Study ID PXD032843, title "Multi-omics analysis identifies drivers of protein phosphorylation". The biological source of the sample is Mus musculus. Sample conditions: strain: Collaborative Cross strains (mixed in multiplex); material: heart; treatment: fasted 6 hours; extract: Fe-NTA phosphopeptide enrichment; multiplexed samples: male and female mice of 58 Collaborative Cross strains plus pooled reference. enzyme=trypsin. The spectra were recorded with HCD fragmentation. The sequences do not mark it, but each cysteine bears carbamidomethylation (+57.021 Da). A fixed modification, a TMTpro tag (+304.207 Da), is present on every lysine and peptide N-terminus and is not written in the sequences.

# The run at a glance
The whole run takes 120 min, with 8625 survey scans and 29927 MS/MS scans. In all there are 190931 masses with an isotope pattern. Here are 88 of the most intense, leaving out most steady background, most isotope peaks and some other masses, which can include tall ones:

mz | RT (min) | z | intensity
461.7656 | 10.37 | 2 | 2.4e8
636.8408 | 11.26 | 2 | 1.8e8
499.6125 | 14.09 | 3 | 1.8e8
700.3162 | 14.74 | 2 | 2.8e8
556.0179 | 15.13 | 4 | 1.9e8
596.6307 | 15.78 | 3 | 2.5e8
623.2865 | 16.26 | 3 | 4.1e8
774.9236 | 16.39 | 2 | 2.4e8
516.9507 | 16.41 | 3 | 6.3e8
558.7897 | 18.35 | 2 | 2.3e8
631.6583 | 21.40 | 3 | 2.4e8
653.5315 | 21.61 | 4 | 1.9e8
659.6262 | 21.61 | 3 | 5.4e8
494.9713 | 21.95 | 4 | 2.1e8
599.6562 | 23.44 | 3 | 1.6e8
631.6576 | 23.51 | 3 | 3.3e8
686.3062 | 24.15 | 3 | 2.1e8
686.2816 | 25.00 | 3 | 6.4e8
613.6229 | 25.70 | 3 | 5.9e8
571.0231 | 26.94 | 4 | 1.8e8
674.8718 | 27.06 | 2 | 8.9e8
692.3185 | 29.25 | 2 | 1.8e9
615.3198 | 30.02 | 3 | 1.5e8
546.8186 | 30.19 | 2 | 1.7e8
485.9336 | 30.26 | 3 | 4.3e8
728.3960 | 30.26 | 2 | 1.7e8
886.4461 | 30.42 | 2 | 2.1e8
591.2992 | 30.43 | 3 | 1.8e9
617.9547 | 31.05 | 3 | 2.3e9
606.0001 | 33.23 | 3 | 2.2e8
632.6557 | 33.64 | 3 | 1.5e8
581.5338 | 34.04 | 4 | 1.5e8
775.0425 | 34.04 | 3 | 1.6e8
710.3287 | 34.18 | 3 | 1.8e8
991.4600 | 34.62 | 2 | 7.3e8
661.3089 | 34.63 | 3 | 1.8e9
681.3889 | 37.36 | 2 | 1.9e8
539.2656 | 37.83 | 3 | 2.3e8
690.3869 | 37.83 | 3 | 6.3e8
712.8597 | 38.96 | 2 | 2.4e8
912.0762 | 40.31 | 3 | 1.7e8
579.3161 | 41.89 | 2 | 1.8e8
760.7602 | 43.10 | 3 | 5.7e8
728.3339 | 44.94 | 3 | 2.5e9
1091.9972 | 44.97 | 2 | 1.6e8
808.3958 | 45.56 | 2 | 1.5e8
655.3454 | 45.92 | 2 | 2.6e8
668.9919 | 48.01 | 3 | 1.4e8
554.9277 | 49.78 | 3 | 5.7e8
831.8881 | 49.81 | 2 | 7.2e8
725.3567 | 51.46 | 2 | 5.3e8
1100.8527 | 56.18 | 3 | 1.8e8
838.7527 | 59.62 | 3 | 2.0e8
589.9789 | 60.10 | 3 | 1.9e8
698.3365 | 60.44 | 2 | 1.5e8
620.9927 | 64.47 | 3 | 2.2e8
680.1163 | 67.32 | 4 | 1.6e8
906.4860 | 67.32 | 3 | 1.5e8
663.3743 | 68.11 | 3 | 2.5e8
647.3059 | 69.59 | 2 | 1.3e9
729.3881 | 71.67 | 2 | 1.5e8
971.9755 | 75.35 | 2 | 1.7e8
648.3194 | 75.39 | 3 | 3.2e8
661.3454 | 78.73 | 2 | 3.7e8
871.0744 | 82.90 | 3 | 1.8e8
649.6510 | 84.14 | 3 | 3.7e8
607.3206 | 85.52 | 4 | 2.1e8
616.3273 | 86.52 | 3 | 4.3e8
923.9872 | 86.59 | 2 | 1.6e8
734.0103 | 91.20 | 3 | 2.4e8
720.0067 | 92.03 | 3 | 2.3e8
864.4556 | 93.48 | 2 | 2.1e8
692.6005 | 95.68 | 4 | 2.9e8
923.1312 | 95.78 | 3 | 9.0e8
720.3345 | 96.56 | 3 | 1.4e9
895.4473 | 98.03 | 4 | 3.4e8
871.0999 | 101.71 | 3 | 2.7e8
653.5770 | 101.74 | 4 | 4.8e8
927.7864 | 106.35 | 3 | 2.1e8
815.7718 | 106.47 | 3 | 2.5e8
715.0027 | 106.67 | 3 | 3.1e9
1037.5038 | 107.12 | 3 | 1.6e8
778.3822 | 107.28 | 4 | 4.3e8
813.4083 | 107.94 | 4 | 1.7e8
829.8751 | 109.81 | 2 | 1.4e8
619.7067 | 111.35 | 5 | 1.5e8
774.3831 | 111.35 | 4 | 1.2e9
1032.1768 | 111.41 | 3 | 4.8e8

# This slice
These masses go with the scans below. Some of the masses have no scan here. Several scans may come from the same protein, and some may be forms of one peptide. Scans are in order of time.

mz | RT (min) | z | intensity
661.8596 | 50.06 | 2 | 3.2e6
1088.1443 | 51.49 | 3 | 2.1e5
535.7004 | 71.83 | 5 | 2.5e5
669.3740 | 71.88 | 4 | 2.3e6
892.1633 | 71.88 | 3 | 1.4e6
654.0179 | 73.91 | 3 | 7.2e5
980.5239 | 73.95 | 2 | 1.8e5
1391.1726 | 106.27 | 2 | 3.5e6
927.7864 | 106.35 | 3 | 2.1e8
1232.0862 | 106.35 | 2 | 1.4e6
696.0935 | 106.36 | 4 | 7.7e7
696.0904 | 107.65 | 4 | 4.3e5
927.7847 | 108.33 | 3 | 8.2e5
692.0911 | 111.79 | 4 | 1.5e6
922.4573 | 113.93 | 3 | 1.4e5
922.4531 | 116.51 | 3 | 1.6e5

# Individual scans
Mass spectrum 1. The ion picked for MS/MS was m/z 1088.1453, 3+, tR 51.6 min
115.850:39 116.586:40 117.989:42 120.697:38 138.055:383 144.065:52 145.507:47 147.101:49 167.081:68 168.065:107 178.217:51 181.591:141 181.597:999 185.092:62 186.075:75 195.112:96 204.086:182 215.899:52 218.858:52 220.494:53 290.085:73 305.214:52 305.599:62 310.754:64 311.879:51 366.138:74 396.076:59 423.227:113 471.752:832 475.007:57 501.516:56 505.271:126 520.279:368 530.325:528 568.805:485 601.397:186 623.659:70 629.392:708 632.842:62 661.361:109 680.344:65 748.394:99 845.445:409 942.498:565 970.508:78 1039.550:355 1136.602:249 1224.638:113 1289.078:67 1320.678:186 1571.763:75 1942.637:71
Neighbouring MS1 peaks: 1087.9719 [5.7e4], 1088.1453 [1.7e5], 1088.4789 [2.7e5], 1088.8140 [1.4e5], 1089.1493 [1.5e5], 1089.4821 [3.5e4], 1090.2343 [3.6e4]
Peptide call: PQVPEDDDDS(ph)DTDEPSPPPPSGVATSAR (60%); or PQVPEDDDDSDT(ph)DEPSPPPPSGVATSAR (20%); or PQVPEDDDDSDTDEPS(ph)PPPPSGVATSAR (5%)
The doubt is over which residue is modified.
From: MLX-interacting protein (Mlxip, Q2VPU4)
Assigned peaks, taking the likeliest candidate:
- y5, 505.27
- y7, 661.36
- y8, 748.39
- y9, 845.45
- y9^2+, 423.23
- y10, 942.50
- y10^2+, 471.75
- y11, 1039.55
- y11^2+, 520.28
- y12, 1136.60
- y12^2+, 568.81
- y14, 1320.68
- b2, 530.33
- b3, 629.39
- b6, 970.51
- a3, 601.40
- internal-PS-H2O, 167.08
- internal-PS, 185.09
- internal-PP, 195.11
- whole tag, 305.21

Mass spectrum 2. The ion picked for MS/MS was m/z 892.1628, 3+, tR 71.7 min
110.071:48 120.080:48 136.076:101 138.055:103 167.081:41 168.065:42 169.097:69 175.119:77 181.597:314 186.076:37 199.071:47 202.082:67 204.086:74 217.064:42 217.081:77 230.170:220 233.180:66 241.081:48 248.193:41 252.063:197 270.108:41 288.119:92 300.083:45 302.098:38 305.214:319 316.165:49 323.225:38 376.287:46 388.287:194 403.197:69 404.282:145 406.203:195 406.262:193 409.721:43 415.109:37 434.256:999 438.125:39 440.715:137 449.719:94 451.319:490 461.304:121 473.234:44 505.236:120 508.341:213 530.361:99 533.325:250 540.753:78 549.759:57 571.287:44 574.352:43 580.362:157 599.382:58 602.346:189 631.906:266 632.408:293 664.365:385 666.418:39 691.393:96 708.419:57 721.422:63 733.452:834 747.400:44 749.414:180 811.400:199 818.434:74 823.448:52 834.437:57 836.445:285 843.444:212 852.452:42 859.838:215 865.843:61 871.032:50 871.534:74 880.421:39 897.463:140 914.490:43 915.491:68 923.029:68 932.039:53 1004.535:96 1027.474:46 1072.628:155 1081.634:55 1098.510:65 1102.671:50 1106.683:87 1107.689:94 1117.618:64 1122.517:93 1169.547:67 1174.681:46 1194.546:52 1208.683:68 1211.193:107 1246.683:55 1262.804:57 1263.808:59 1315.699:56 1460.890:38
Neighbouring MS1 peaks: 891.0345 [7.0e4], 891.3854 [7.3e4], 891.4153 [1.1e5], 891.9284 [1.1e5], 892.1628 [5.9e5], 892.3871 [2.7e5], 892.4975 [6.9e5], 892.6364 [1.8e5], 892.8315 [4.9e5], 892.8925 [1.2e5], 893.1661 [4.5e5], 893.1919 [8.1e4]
Peptide call: EPAFSPALQS(ph)PKPQGK (99%)
From: Isoform 3 of Echinoderm microtubule-associated protein-like 1 (Eml1, Q05BC3-3)
Assigned peaks:
- y1, 451.32
- y2, 508.34
- y4, 733.45
- y6, 1262.80
- y6^2+, 631.91
- b1, 434.26
- b3, 602.35
- b4, 749.41
- b5, 836.45
- b7, 1004.54
- b8, 1117.62
- y7-H3PO4^2+, 666.42
- y11-H3PO4^2+, 871.03
- b5-H2O, 818.43
- b6-H2O, 915.49
- a1, 406.26
- a3, 574.35
- a4, 721.42
- internal-PAF, 316.17
- internal-PAFS, 403.20
- internal-PAFSPA, 571.29
- immonium F, 120.08
- whole tag, 305.21
- y6^2+ isotope, 632.41
- y11-H3PO4^2+ isotope, 871.53
- y6 isotope, 1263.81

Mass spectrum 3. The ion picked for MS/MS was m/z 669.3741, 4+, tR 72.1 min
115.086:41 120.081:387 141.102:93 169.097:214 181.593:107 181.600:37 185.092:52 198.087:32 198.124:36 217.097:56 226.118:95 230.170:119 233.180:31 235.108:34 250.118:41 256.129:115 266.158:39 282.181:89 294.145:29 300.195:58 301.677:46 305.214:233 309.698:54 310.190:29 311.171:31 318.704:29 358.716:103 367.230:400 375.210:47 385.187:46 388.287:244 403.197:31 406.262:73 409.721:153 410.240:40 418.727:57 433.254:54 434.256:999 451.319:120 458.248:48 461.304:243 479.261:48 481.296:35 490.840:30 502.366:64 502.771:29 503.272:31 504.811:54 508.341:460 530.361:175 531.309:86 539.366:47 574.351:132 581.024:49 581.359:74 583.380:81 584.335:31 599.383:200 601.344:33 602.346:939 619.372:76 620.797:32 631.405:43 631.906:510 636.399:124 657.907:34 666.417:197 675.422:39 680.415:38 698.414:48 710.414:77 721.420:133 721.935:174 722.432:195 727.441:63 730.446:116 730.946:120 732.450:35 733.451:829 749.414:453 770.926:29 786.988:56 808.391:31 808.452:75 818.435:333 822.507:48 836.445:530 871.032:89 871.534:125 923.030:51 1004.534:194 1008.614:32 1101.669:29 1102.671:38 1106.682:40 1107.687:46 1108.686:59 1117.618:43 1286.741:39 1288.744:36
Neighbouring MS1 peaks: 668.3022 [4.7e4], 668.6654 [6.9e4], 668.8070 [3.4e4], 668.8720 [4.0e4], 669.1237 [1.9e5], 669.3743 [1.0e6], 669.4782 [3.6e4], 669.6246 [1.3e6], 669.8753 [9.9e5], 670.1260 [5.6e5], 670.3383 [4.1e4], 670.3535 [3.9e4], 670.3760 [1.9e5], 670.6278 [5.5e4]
The same neutral mass as scan 2, in a different charge state and at about the same time. Recurring here: scan 2's b4, b5, b7, b8, y1, y2, y4 and y6^2+.
Peptide call: EPAFSPALQS(ph)PKPQGK (99%)
From: Isoform 3 of Echinoderm microtubule-associated protein-like 1 (Eml1, Q05BC3-3)
Assigned peaks:
- y1, 451.32
- y2, 508.34
- y3, 636.40
- y3^2+, 318.70
- y4, 733.45
- y4^2+, 367.23
- y5^2+, 583.38
- y6^2+, 631.91
- b1, 434.26
- b2, 531.31
- b3, 602.35
- b4, 749.41
- b5, 836.45
- b7, 1004.53
- b8, 1117.62
- y3-NH3, 619.37
- y3-NH3^2+, 310.19
- y4-NH3^2+, 358.72
- y7-H3PO4^2+, 666.42
- y8-H3PO4^2+, 730.45
- y8-NH3^2+, 770.93
- y9-H3PO4^2+, 786.99
- y10-H3PO4^2+, 822.51
- y11-H3PO4^2+, 871.03
- b3-H2O, 584.34
- b5-H2O, 818.44
- a1, 406.26
- a3, 574.35
- a4, 721.42
- a5, 808.45
- internal-PA-CO, 141.10
- internal-PA, 169.10
- internal-SP, 185.09
- internal-PQ-CO, 198.12
- internal-FS-H2O, 217.10
- internal-PQ, 226.12
- internal-FS, 235.11
- internal-SPA, 256.13
- internal-PAL, 282.18
- internal-PAFS, 403.20
- internal-PALQ, 410.24
- internal-PK-CO, 502.37
- internal-PK, 530.36
- immonium F, 120.08
- whole tag, 305.21
- y8-H3PO4^2+ isotope, 730.95
- y11-H3PO4^2+ isotope, 871.53

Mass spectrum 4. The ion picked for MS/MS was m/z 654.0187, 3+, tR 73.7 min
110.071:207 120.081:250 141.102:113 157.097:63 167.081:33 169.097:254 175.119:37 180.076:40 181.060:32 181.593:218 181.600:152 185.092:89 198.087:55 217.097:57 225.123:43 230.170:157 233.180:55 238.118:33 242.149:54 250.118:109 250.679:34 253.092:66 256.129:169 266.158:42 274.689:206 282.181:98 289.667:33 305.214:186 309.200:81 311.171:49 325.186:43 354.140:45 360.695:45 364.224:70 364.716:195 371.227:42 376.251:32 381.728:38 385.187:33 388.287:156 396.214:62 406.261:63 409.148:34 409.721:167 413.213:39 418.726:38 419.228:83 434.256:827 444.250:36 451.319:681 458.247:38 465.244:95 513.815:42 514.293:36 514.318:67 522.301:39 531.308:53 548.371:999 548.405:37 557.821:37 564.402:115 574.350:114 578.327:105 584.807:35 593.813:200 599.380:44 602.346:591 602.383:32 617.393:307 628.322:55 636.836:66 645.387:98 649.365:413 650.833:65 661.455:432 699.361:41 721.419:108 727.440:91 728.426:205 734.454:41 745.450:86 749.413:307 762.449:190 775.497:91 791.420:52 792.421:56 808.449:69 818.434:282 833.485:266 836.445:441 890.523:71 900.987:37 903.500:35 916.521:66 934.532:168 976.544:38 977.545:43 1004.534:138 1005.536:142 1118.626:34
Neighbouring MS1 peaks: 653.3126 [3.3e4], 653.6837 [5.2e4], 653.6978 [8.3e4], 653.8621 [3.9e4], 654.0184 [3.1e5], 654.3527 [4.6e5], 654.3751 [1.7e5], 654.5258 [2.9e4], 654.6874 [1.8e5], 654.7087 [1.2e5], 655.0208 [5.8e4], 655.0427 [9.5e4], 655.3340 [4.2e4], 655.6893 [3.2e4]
Against scan 2, this peptide measures about 714.43 Da lighter. Shared peaks include that scan's b1, b3, b4, b5, b7 and y1. Shifted by that mass, divided by the ion's charge: that scan's y6 to 548.37 (y2 here), y6^2+ to 274.69 (y2^2+ here).
Peptide call: EPAFSPALQS(ph)PK (99%)
From: Isoform 3 of Echinoderm microtubule-associated protein-like 1 (Eml1, Q05BC3-3)
Assigned peaks:
- y1, 451.32
- y2, 548.37
- y2^2+, 274.69
- b1, 434.26
- b2, 531.31
- b3, 602.35
- b4, 749.41
- b5, 836.45
- b7, 1004.53
- y3-H3PO4, 617.39
- y3-H3PO4^2+, 309.20
- y4-H3PO4, 745.45
- y4-H2O^2+, 413.21
- y7-H3PO4^2+, 513.82
- b5-H2O, 818.43
- a1, 406.26
- a3, 574.35
- a4, 721.42
- a5, 808.45
- a7, 976.54
- internal-PA-CO, 141.10
- internal-SP-CO, 157.10
- internal-SP-H2O, 167.08
- internal-PA, 169.10
- internal-SP, 185.09
- internal-SPA-H2O, 238.12
- internal-LQ, 242.15
- internal-SPA, 256.13
- internal-PAL, 282.18
- internal-LQS(ph), 409.15
- immonium F, 120.08
- whole tag, 305.21
- a7 isotope, 977.55
- b7 isotope, 1005.54

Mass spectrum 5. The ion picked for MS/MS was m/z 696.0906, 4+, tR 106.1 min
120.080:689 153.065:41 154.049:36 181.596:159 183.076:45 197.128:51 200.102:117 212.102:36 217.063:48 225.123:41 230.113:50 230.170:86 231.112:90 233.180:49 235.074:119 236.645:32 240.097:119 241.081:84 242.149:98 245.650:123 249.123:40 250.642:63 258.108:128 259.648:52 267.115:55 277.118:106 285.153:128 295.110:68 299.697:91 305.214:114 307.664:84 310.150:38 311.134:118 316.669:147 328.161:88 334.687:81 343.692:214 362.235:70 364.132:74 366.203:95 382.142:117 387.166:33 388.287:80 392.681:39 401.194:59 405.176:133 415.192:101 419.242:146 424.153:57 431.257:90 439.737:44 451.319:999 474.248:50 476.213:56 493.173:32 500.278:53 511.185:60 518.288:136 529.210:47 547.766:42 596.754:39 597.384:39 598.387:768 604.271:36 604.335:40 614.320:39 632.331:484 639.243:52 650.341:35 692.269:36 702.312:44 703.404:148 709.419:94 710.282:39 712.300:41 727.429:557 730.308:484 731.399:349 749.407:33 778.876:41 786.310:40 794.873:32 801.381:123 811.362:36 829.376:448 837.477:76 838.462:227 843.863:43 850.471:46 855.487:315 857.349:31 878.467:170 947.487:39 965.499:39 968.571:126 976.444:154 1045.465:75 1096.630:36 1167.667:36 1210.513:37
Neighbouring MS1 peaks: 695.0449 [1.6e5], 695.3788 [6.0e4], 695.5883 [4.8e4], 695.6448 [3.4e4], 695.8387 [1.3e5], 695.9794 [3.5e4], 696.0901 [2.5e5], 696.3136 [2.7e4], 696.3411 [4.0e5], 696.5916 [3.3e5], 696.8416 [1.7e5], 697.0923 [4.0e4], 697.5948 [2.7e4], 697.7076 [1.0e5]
Peptide call: GS(ph)SNVFSM(ox)FEQAQIQEFK (95%)
From: Myosin regulatory light chain 2, atrial isoform (Myl7, Q9QVP4)
Assigned peaks:
- y1, 451.32
- y2, 598.39
- y2^2+, 299.70
- y3, 727.43
- y4, 855.49
- y5, 968.57
- y6, 1096.63
- y7, 1167.67
- b1, 362.24
- b4, 730.31
- b5, 829.38
- b6, 976.44
- b8, 1210.51
- y3-H2O, 709.42
- y4-H2O, 837.48
- y4-NH3, 838.46
- y4-H2O^2+, 419.24
- b2-H3PO4, 431.26
- b3-H3PO4, 518.29
- b4-H3PO4, 632.33
- b4-H2O, 712.30
- b5-H3PO4, 731.40
- b5-H2O, 811.36
- b6-H3PO4, 878.47
- b7-H3PO4, 965.50
- b7-H2O, 1045.47
- a4, 702.31
- a5, 801.38
- internal-QA, 200.10
- internal-SM(ox)-H2O, 217.06
- internal-EQ-CO, 230.11
- internal-SM(ox), 235.07
- internal-EQ-H2O, 240.10
- internal-QI, 242.15
- internal-FE-CO, 249.12
- internal-EQ, 258.11
- internal-M(ox)F-CO, 267.12
- internal-FE, 277.12
- internal-M(ox)F, 295.11
- internal-QAQ, 328.16
- internal-FSM(ox)-H2O, 364.13
- internal-FSM(ox), 382.14
- internal-FEQ-H2O, 387.17
- internal-FEQ, 405.18
- internal-M(ox)FE, 424.15
- internal-FEQA, 476.21
- internal-SM(ox)FE, 511.19
- internal-FSM(ox)F, 529.21
- immonium F, 120.08
- whole tag, 305.21

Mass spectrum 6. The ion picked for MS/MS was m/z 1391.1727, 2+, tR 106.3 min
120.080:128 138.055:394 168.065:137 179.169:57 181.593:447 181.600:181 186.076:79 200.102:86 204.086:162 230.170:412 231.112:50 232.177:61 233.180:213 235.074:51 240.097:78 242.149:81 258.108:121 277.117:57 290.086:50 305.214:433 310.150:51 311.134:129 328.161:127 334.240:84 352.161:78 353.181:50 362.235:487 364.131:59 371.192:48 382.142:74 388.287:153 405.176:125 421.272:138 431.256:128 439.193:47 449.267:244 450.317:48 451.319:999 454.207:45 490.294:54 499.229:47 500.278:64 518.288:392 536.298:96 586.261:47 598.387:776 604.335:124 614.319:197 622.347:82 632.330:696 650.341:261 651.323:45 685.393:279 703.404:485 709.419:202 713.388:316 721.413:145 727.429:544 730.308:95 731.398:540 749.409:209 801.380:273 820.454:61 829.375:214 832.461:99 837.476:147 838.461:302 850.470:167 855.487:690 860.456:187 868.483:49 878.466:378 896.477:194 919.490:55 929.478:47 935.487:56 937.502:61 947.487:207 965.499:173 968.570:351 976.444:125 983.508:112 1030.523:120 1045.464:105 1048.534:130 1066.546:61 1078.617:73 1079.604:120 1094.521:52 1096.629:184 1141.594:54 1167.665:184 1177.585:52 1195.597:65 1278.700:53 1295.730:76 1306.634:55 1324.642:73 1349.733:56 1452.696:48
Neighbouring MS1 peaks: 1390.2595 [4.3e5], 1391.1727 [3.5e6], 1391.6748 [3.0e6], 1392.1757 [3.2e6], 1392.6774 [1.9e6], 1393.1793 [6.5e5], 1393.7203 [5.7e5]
The same neutral mass as scan 5, in a different charge state and at about the same time. A modification may sit on another residue here, which would move the fragments between the two sites. Recurring here: that scan's b6, y1, y2, y3, y4, y5, y6 and y7.
Peptide call: GSS(ph)NVFSM(ox)FEQAQIQEFK (90%); or GS(ph)SNVFSM(ox)FEQAQIQEFK (10%)
The doubt is over which residue is modified.
From: Myosin regulatory light chain 2, atrial isoform (Myl7, Q9QVP4)
Assigned peaks, taking the likeliest candidate:
- y1, 451.32
- y2, 598.39
- y3, 727.43
- y4, 855.49
- y5, 968.57
- y6, 1096.63
- y7, 1167.67
- y8, 1295.73
- b1, 362.24
- b2, 449.27
- b4, 730.31
- b5, 829.38
- b6, 976.44
- y3-H2O, 709.42
- y4-H2O, 837.48
- y4-NH3, 838.46
- y6-H2O, 1078.62
- y6-NH3, 1079.60
- y8-NH3, 1278.70
- b2-H2O, 431.26
- b3-H3PO4, 518.29
- b4-H3PO4, 632.33
- b5-H3PO4, 731.40
- b6-H3PO4, 878.47
- b7-H3PO4, 965.50
- b7-H2O, 1045.46
- a1, 334.24
- a2, 421.27
- a5, 801.38
- internal-QA, 200.10
- internal-SM(ox), 235.07
- internal-EQ-H2O, 240.10
- internal-QI, 242.15
- internal-EQ, 258.11
- internal-FE, 277.12
- internal-QAQ, 328.16
- internal-IQE-H2O, 353.18
- internal-FSM(ox)-H2O, 364.13
- internal-IQE, 371.19
- internal-FSM(ox), 382.14
- internal-FEQ, 405.18
- immonium F, 120.08
- whole tag, 305.21

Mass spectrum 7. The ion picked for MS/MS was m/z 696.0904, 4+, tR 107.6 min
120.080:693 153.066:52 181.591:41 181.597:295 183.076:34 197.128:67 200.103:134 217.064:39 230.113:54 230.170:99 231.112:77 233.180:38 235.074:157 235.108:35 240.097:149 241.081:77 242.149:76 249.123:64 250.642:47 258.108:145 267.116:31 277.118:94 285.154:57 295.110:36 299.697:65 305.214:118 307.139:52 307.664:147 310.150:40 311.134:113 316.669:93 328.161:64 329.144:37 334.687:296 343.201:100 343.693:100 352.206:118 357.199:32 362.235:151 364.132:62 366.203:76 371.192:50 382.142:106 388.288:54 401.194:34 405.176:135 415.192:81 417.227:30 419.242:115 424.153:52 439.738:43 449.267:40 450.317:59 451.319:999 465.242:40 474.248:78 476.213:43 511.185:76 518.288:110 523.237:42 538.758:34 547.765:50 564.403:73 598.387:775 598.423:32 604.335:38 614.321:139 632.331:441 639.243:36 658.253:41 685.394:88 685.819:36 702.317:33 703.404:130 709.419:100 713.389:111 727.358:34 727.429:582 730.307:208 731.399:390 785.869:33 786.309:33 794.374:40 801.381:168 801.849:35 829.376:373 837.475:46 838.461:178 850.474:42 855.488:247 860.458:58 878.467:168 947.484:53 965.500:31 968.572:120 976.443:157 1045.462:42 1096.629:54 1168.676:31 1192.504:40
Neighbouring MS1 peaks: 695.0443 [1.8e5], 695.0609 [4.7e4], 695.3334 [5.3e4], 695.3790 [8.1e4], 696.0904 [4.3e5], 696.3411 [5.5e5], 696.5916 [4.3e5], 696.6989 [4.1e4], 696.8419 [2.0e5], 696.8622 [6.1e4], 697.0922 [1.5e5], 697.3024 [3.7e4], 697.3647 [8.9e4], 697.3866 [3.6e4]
The same precursor as scan 5, but 2 min later. A modification may sit on another residue here, which would move the fragments between the two sites. Shared peaks include that scan's b6, y1, y2, y2^2+, y3, y4, y5 and y6.
Peptide call: GSS(ph)NVFSM(ox)FEQAQIQEFK (95%)
From: Myosin regulatory light chain 2, atrial isoform (Myl7, Q9QVP4)
Assigned peaks:
- y1, 451.32
- y2, 598.39
- y2^2+, 299.70
- y3, 727.43
- y4, 855.49
- y5, 968.57
- y6, 1096.63
- b1, 362.24
- b2, 449.27
- b4, 730.31
- b5, 829.38
- b6, 976.44
- y3-H2O, 709.42
- y4-H2O, 837.48
- y4-NH3, 838.46
- y4-H2O^2+, 419.24
- b3-H3PO4, 518.29
- b4-H3PO4, 632.33
- b5-H3PO4, 731.40
- b6-H3PO4, 878.47
- b7-H3PO4, 965.50
- b7-H2O, 1045.46
- b8-H2O, 1192.50
- a4, 702.32
- a5, 801.38
- internal-QA, 200.10
- internal-SM(ox)-H2O, 217.06
- internal-EQ-CO, 230.11
- internal-SM(ox), 235.07
- internal-FS, 235.11
- internal-EQ-H2O, 240.10
- internal-QI, 242.15
- internal-FE-CO, 249.12
- internal-EQ, 258.11
- internal-M(ox)F-CO, 267.12
- internal-FE, 277.12
- internal-M(ox)F, 295.11
- internal-EQA-H2O, 311.13
- internal-QAQ, 328.16
- internal-EQA, 329.14
- internal-FSM(ox)-H2O, 364.13
- internal-IQE, 371.19
- internal-FSM(ox), 382.14
- internal-FEQ, 405.18
- internal-M(ox)FE, 424.15
- internal-FEQA, 476.21
- internal-SM(ox)FE, 511.19
- immonium F, 120.08
- whole tag, 305.21

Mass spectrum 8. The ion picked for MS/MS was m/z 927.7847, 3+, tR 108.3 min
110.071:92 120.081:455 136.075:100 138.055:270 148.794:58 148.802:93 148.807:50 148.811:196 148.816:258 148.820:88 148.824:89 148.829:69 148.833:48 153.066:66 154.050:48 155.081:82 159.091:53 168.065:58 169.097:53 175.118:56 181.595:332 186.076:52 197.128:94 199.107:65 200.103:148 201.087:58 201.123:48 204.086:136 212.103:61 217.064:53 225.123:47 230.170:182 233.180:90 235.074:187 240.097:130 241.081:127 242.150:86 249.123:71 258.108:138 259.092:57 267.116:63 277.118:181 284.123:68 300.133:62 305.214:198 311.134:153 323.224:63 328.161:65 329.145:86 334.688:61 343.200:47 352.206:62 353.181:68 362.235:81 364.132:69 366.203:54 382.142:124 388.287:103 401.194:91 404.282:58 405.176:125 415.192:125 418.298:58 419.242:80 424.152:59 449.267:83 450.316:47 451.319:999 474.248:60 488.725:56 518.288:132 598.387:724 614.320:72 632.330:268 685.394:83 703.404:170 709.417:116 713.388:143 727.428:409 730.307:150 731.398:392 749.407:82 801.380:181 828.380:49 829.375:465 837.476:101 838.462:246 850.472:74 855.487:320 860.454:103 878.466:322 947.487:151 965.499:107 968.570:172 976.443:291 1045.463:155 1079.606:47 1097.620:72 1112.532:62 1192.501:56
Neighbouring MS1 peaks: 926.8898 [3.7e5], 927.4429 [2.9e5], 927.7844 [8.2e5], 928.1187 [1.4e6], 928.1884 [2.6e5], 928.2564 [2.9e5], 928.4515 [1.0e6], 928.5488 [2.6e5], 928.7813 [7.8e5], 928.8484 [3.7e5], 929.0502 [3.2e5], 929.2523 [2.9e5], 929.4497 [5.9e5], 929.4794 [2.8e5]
The same neutral mass as scan 7, at another charge. The peaks in common include scan 7's b4, b5, b6, y1, y2, y3, y4 and y5.
Peptide call: GSS(ph)NVFSM(ox)FEQAQIQEFK (95%)
From: Myosin regulatory light chain 2, atrial isoform (Myl7, Q9QVP4)
Assigned peaks:
- y1, 451.32
- y2, 598.39
- y3, 727.43
- y4, 855.49
- y5, 968.57
- b1, 362.24
- b2, 449.27
- b4, 730.31
- b5, 829.38
- b6, 976.44
- y3-H2O, 709.42
- y4-H2O, 837.48
- y4-NH3, 838.46
- y4-H2O^2+, 419.24
- y6-NH3, 1079.61
- b3-H3PO4, 518.29
- b4-H3PO4, 632.33
- b5-H3PO4, 731.40
- b6-H3PO4, 878.47
- b7-H3PO4, 965.50
- b7-H2O, 1045.46
- b8-H3PO4, 1112.53
- b8-H2O, 1192.50
- a5, 801.38
- internal-QA, 200.10
- internal-SM(ox)-H2O, 217.06
- internal-SM(ox), 235.07
- internal-EQ-H2O, 240.10
- internal-QI, 242.15
- internal-FE-CO, 249.12
- internal-EQ, 258.11
- internal-FE, 277.12
- internal-EQA-H2O, 311.13
- internal-QAQ, 328.16
- internal-EQA, 329.15
- internal-FSM(ox)-H2O, 364.13
- internal-FSM(ox), 382.14
- internal-FEQ, 405.18
- internal-M(ox)FE, 424.15
- immonium F, 120.08
- whole tag, 305.21

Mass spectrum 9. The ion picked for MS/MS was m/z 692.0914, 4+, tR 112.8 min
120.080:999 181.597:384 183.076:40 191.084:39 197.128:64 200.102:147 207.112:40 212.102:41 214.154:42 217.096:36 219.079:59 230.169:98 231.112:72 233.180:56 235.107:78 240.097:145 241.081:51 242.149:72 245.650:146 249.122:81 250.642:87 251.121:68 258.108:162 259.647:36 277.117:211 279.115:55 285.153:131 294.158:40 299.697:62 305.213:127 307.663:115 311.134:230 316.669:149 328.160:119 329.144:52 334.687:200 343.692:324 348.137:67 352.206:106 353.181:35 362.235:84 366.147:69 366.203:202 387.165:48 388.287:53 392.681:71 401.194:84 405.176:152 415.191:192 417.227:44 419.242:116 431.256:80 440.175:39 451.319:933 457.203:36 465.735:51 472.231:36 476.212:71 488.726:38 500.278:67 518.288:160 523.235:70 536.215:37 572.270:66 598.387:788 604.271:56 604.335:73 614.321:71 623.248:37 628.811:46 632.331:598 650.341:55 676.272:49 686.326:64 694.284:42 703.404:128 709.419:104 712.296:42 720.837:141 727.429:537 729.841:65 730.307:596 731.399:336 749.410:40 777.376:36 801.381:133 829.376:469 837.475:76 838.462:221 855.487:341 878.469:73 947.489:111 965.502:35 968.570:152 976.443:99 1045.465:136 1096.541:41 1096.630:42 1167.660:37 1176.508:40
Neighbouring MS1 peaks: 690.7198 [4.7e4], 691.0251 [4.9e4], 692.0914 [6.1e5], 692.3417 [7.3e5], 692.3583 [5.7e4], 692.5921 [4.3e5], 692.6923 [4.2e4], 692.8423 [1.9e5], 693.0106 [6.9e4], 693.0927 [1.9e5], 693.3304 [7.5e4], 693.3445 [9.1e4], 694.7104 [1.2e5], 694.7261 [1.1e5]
Compared with scan 6, this peptide measures about 15.99 Da lighter. The peaks in common include scan 6's b6, y1, y2, y3, y4, y5, y6 and y7.
Peptide call: GS(ph)SNVFSMFEQAQIQEFK (95%)
From: Myosin regulatory light chain 2, atrial isoform (Myl7, Q9QVP4)
Assigned peaks:
- y1, 451.32
- y2, 598.39
- y2^2+, 299.70
- y3, 727.43
- y4, 855.49
- y5, 968.57
- y6, 1096.63
- y7, 1167.66
- b1, 362.24
- b4, 730.31
- b5, 829.38
- b6, 976.44
- y3-H2O, 709.42
- y4-H2O, 837.48
- y4-NH3, 838.46
- y4-H2O^2+, 419.24
- b2-H3PO4, 431.26
- b3-H3PO4, 518.29
- b4-H3PO4, 632.33
- b4-H2O, 712.30
- b5-H3PO4, 731.40
- b6-H3PO4, 878.47
- b7-H3PO4, 965.50
- b7-H2O, 1045.47
- b8-H3PO4, 1096.54
- b8-H2O, 1176.51
- a5, 801.38
- internal-SM-CO, 191.08
- internal-QA, 200.10
- internal-FS-CO, 207.11
- internal-QI-CO, 214.15
- internal-FS-H2O, 217.10
- internal-SM, 219.08
- internal-FS, 235.11
- internal-EQ-H2O, 240.10
- internal-QI, 242.15
- internal-FE-CO, 249.12
- internal-MF-CO, 251.12
- internal-EQ, 258.11
- internal-FE, 277.12
- internal-MF, 279.12
- internal-EQA-H2O, 311.13
- internal-QAQ, 328.16
- internal-EQA, 329.14
- internal-FSM-H2O, 348.14
- internal-FSM, 366.15
- internal-FEQ-H2O, 387.17
- internal-FEQ, 405.18
- internal-EQAQ, 457.20
- internal-FEQA, 476.21
- internal-MFEQ, 536.22
- immonium F, 120.08
- whole tag, 305.21

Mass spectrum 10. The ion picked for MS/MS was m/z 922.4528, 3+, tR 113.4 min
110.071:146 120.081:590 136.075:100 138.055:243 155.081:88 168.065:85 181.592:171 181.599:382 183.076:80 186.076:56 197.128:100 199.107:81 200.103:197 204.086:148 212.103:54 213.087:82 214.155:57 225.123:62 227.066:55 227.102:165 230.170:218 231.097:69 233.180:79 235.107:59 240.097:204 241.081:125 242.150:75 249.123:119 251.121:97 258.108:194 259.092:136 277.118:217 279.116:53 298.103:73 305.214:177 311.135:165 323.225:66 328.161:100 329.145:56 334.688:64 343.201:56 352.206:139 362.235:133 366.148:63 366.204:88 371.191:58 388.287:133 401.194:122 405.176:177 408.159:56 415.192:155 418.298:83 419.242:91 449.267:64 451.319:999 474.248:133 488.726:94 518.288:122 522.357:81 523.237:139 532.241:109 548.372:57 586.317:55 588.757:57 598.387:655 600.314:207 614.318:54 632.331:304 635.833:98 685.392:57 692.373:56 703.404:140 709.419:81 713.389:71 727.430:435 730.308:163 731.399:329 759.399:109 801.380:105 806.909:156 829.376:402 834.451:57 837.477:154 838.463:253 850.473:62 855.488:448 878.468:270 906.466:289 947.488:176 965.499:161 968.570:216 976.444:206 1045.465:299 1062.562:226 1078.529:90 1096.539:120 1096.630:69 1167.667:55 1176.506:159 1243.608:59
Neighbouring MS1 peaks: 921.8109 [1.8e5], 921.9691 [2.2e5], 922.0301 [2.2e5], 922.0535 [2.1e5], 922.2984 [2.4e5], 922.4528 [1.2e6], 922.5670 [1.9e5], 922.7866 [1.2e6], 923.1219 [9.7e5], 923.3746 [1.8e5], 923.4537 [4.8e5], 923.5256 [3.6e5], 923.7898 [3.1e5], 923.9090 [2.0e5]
Same neutral mass as scan 9, in a different charge state. A modification may sit on another residue here, which would move the fragments between the two sites. Recurring here: that scan's b6, y1, y2, y3, y4, y5, y6 and y7.
Peptide call: GSS(ph)NVFSMFEQAQIQEFK (95%)
From: Myosin regulatory light chain 2, atrial isoform (Myl7, Q9QVP4)
Assigned peaks:
- y1, 451.32
- y2, 598.39
- y3, 727.43
- y4, 855.49
- y5, 968.57
- y6, 1096.63
- y7, 1167.67
- b1, 362.24
- b2, 449.27
- b4, 730.31
- b5, 829.38
- b6, 976.44
- y3-H2O, 709.42
- y4-H2O, 837.48
- y4-NH3, 838.46
- y4-H2O^2+, 419.24
- b3-H3PO4, 518.29
- b4-H3PO4, 632.33
- b5-H3PO4, 731.40
- b6-H3PO4, 878.47
- b7-H3PO4, 965.50
- b7-H2O, 1045.47
- b8-H3PO4, 1096.54
- b8-H2O, 1176.51
- b9-H3PO4, 1243.61
- a5, 801.38
- internal-QA, 200.10
- internal-QI-CO, 214.16
- internal-FS, 235.11
- internal-EQ-H2O, 240.10
- internal-QI, 242.15
- internal-FE-CO, 249.12
- internal-MF-CO, 251.12
- internal-EQ, 258.11
- internal-FE, 277.12
- internal-MF, 279.12
- internal-EQA-H2O, 311.14
- internal-QAQ, 328.16
- internal-EQA, 329.15
- internal-FSM, 366.15
- internal-IQE, 371.19
- internal-FEQ, 405.18
- internal-MFE, 408.16
- immonium F, 120.08
- whole tag, 305.21

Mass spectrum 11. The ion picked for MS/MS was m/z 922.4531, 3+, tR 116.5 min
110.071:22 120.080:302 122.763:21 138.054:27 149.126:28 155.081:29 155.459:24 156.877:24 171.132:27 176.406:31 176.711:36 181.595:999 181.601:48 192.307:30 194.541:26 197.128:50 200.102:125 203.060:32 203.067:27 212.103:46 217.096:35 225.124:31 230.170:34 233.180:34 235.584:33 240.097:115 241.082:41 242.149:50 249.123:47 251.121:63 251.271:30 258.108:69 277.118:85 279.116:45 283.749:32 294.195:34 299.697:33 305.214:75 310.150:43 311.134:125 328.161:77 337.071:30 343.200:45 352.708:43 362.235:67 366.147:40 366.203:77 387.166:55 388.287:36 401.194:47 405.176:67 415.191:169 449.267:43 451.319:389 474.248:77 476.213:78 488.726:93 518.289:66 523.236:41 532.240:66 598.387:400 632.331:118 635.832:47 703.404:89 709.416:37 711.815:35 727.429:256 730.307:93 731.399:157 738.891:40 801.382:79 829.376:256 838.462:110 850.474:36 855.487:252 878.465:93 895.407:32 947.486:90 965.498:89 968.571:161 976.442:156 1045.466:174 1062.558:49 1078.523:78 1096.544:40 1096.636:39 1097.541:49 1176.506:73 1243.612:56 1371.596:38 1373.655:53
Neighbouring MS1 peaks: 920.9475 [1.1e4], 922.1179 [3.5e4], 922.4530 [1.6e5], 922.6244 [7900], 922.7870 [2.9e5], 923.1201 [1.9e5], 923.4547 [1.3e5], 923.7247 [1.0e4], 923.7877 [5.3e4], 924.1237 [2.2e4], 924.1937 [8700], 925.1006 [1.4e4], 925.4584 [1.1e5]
Same precursor as scan 10, but 3 min later. Recurring here: scan 10's b5, b6, y1, y2, y3, y4, y5 and y6.
Peptide call: GSS(ph)NVFSMFEQAQIQEFK (95%)
From: Myosin regulatory light chain 2, atrial isoform (Myl7, Q9QVP4)
Assigned peaks:
- y1, 451.32
- y2, 598.39
- y2^2+, 299.70
- y3, 727.43
- y4, 855.49
- y5, 968.57
- y6, 1096.64
- b1, 362.24
- b2, 449.27
- b4, 730.31
- b5, 829.38
- b6, 976.44
- y3-H2O, 709.42
- y4-NH3, 838.46
- b3-H3PO4, 518.29
- b4-H3PO4, 632.33
- b5-H3PO4, 731.40
- b6-H3PO4, 878.47
- b7-H3PO4, 965.50
- b7-H2O, 1045.47
- b8-H3PO4, 1096.54
- b8-H2O, 1176.51
- b9-H3PO4, 1243.61
- a5, 801.38
- internal-QA, 200.10
- internal-EQ-H2O, 240.10
- internal-QI, 242.15
- internal-FE-CO, 249.12
- internal-MF-CO, 251.12
- internal-EQ, 258.11
- internal-FE, 277.12
- internal-MF, 279.12
- internal-QAQ, 328.16
- internal-FSM, 366.15
- internal-FEQ-H2O, 387.17
- internal-FEQ, 405.18
- internal-FEQA, 476.21
- immonium F, 120.08
- whole tag, 305.21
- b8-H3PO4 isotope, 1097.54

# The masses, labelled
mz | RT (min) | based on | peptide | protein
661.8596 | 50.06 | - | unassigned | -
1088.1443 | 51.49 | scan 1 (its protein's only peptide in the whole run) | PQVPEDDDDS(ph)DTDEPSPPPPSGVATSAR (site uncertain) | Mlxip (rests on one peptide)
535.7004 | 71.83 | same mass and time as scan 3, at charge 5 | EPAFSPALQS(ph)PKPQGK | Eml1
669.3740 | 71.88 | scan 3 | EPAFSPALQS(ph)PKPQGK | Eml1
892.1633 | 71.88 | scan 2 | EPAFSPALQS(ph)PKPQGK | Eml1
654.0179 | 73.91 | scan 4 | EPAFSPALQS(ph)PK | Eml1
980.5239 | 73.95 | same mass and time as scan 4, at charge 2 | EPAFSPALQS(ph)PK | Eml1
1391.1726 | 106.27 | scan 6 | GSS(ph)NVFSM(ox)FEQAQIQEFK (site uncertain) | Myl7
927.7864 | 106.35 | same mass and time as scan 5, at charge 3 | GS(ph)SNVFSM(ox)FEQAQIQEFK | Myl7
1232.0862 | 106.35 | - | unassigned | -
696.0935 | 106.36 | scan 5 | GS(ph)SNVFSM(ox)FEQAQIQEFK | Myl7
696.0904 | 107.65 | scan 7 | GSS(ph)NVFSM(ox)FEQAQIQEFK | Myl7
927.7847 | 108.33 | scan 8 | GSS(ph)NVFSM(ox)FEQAQIQEFK | Myl7
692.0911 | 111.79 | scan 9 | GS(ph)SNVFSMFEQAQIQEFK | Myl7
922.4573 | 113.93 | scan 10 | GSS(ph)NVFSMFEQAQIQEFK | Myl7
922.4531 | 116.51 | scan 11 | GSS(ph)NVFSMFEQAQIQEFK | Myl7

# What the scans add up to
- Scans 2, 3 and 4: 2 peptides of Isoform 3 of Echinoderm microtubule-associated protein-like 1 (Eml1, Q05BC3-3). These scans cover residues 176-191 of its 831 residues.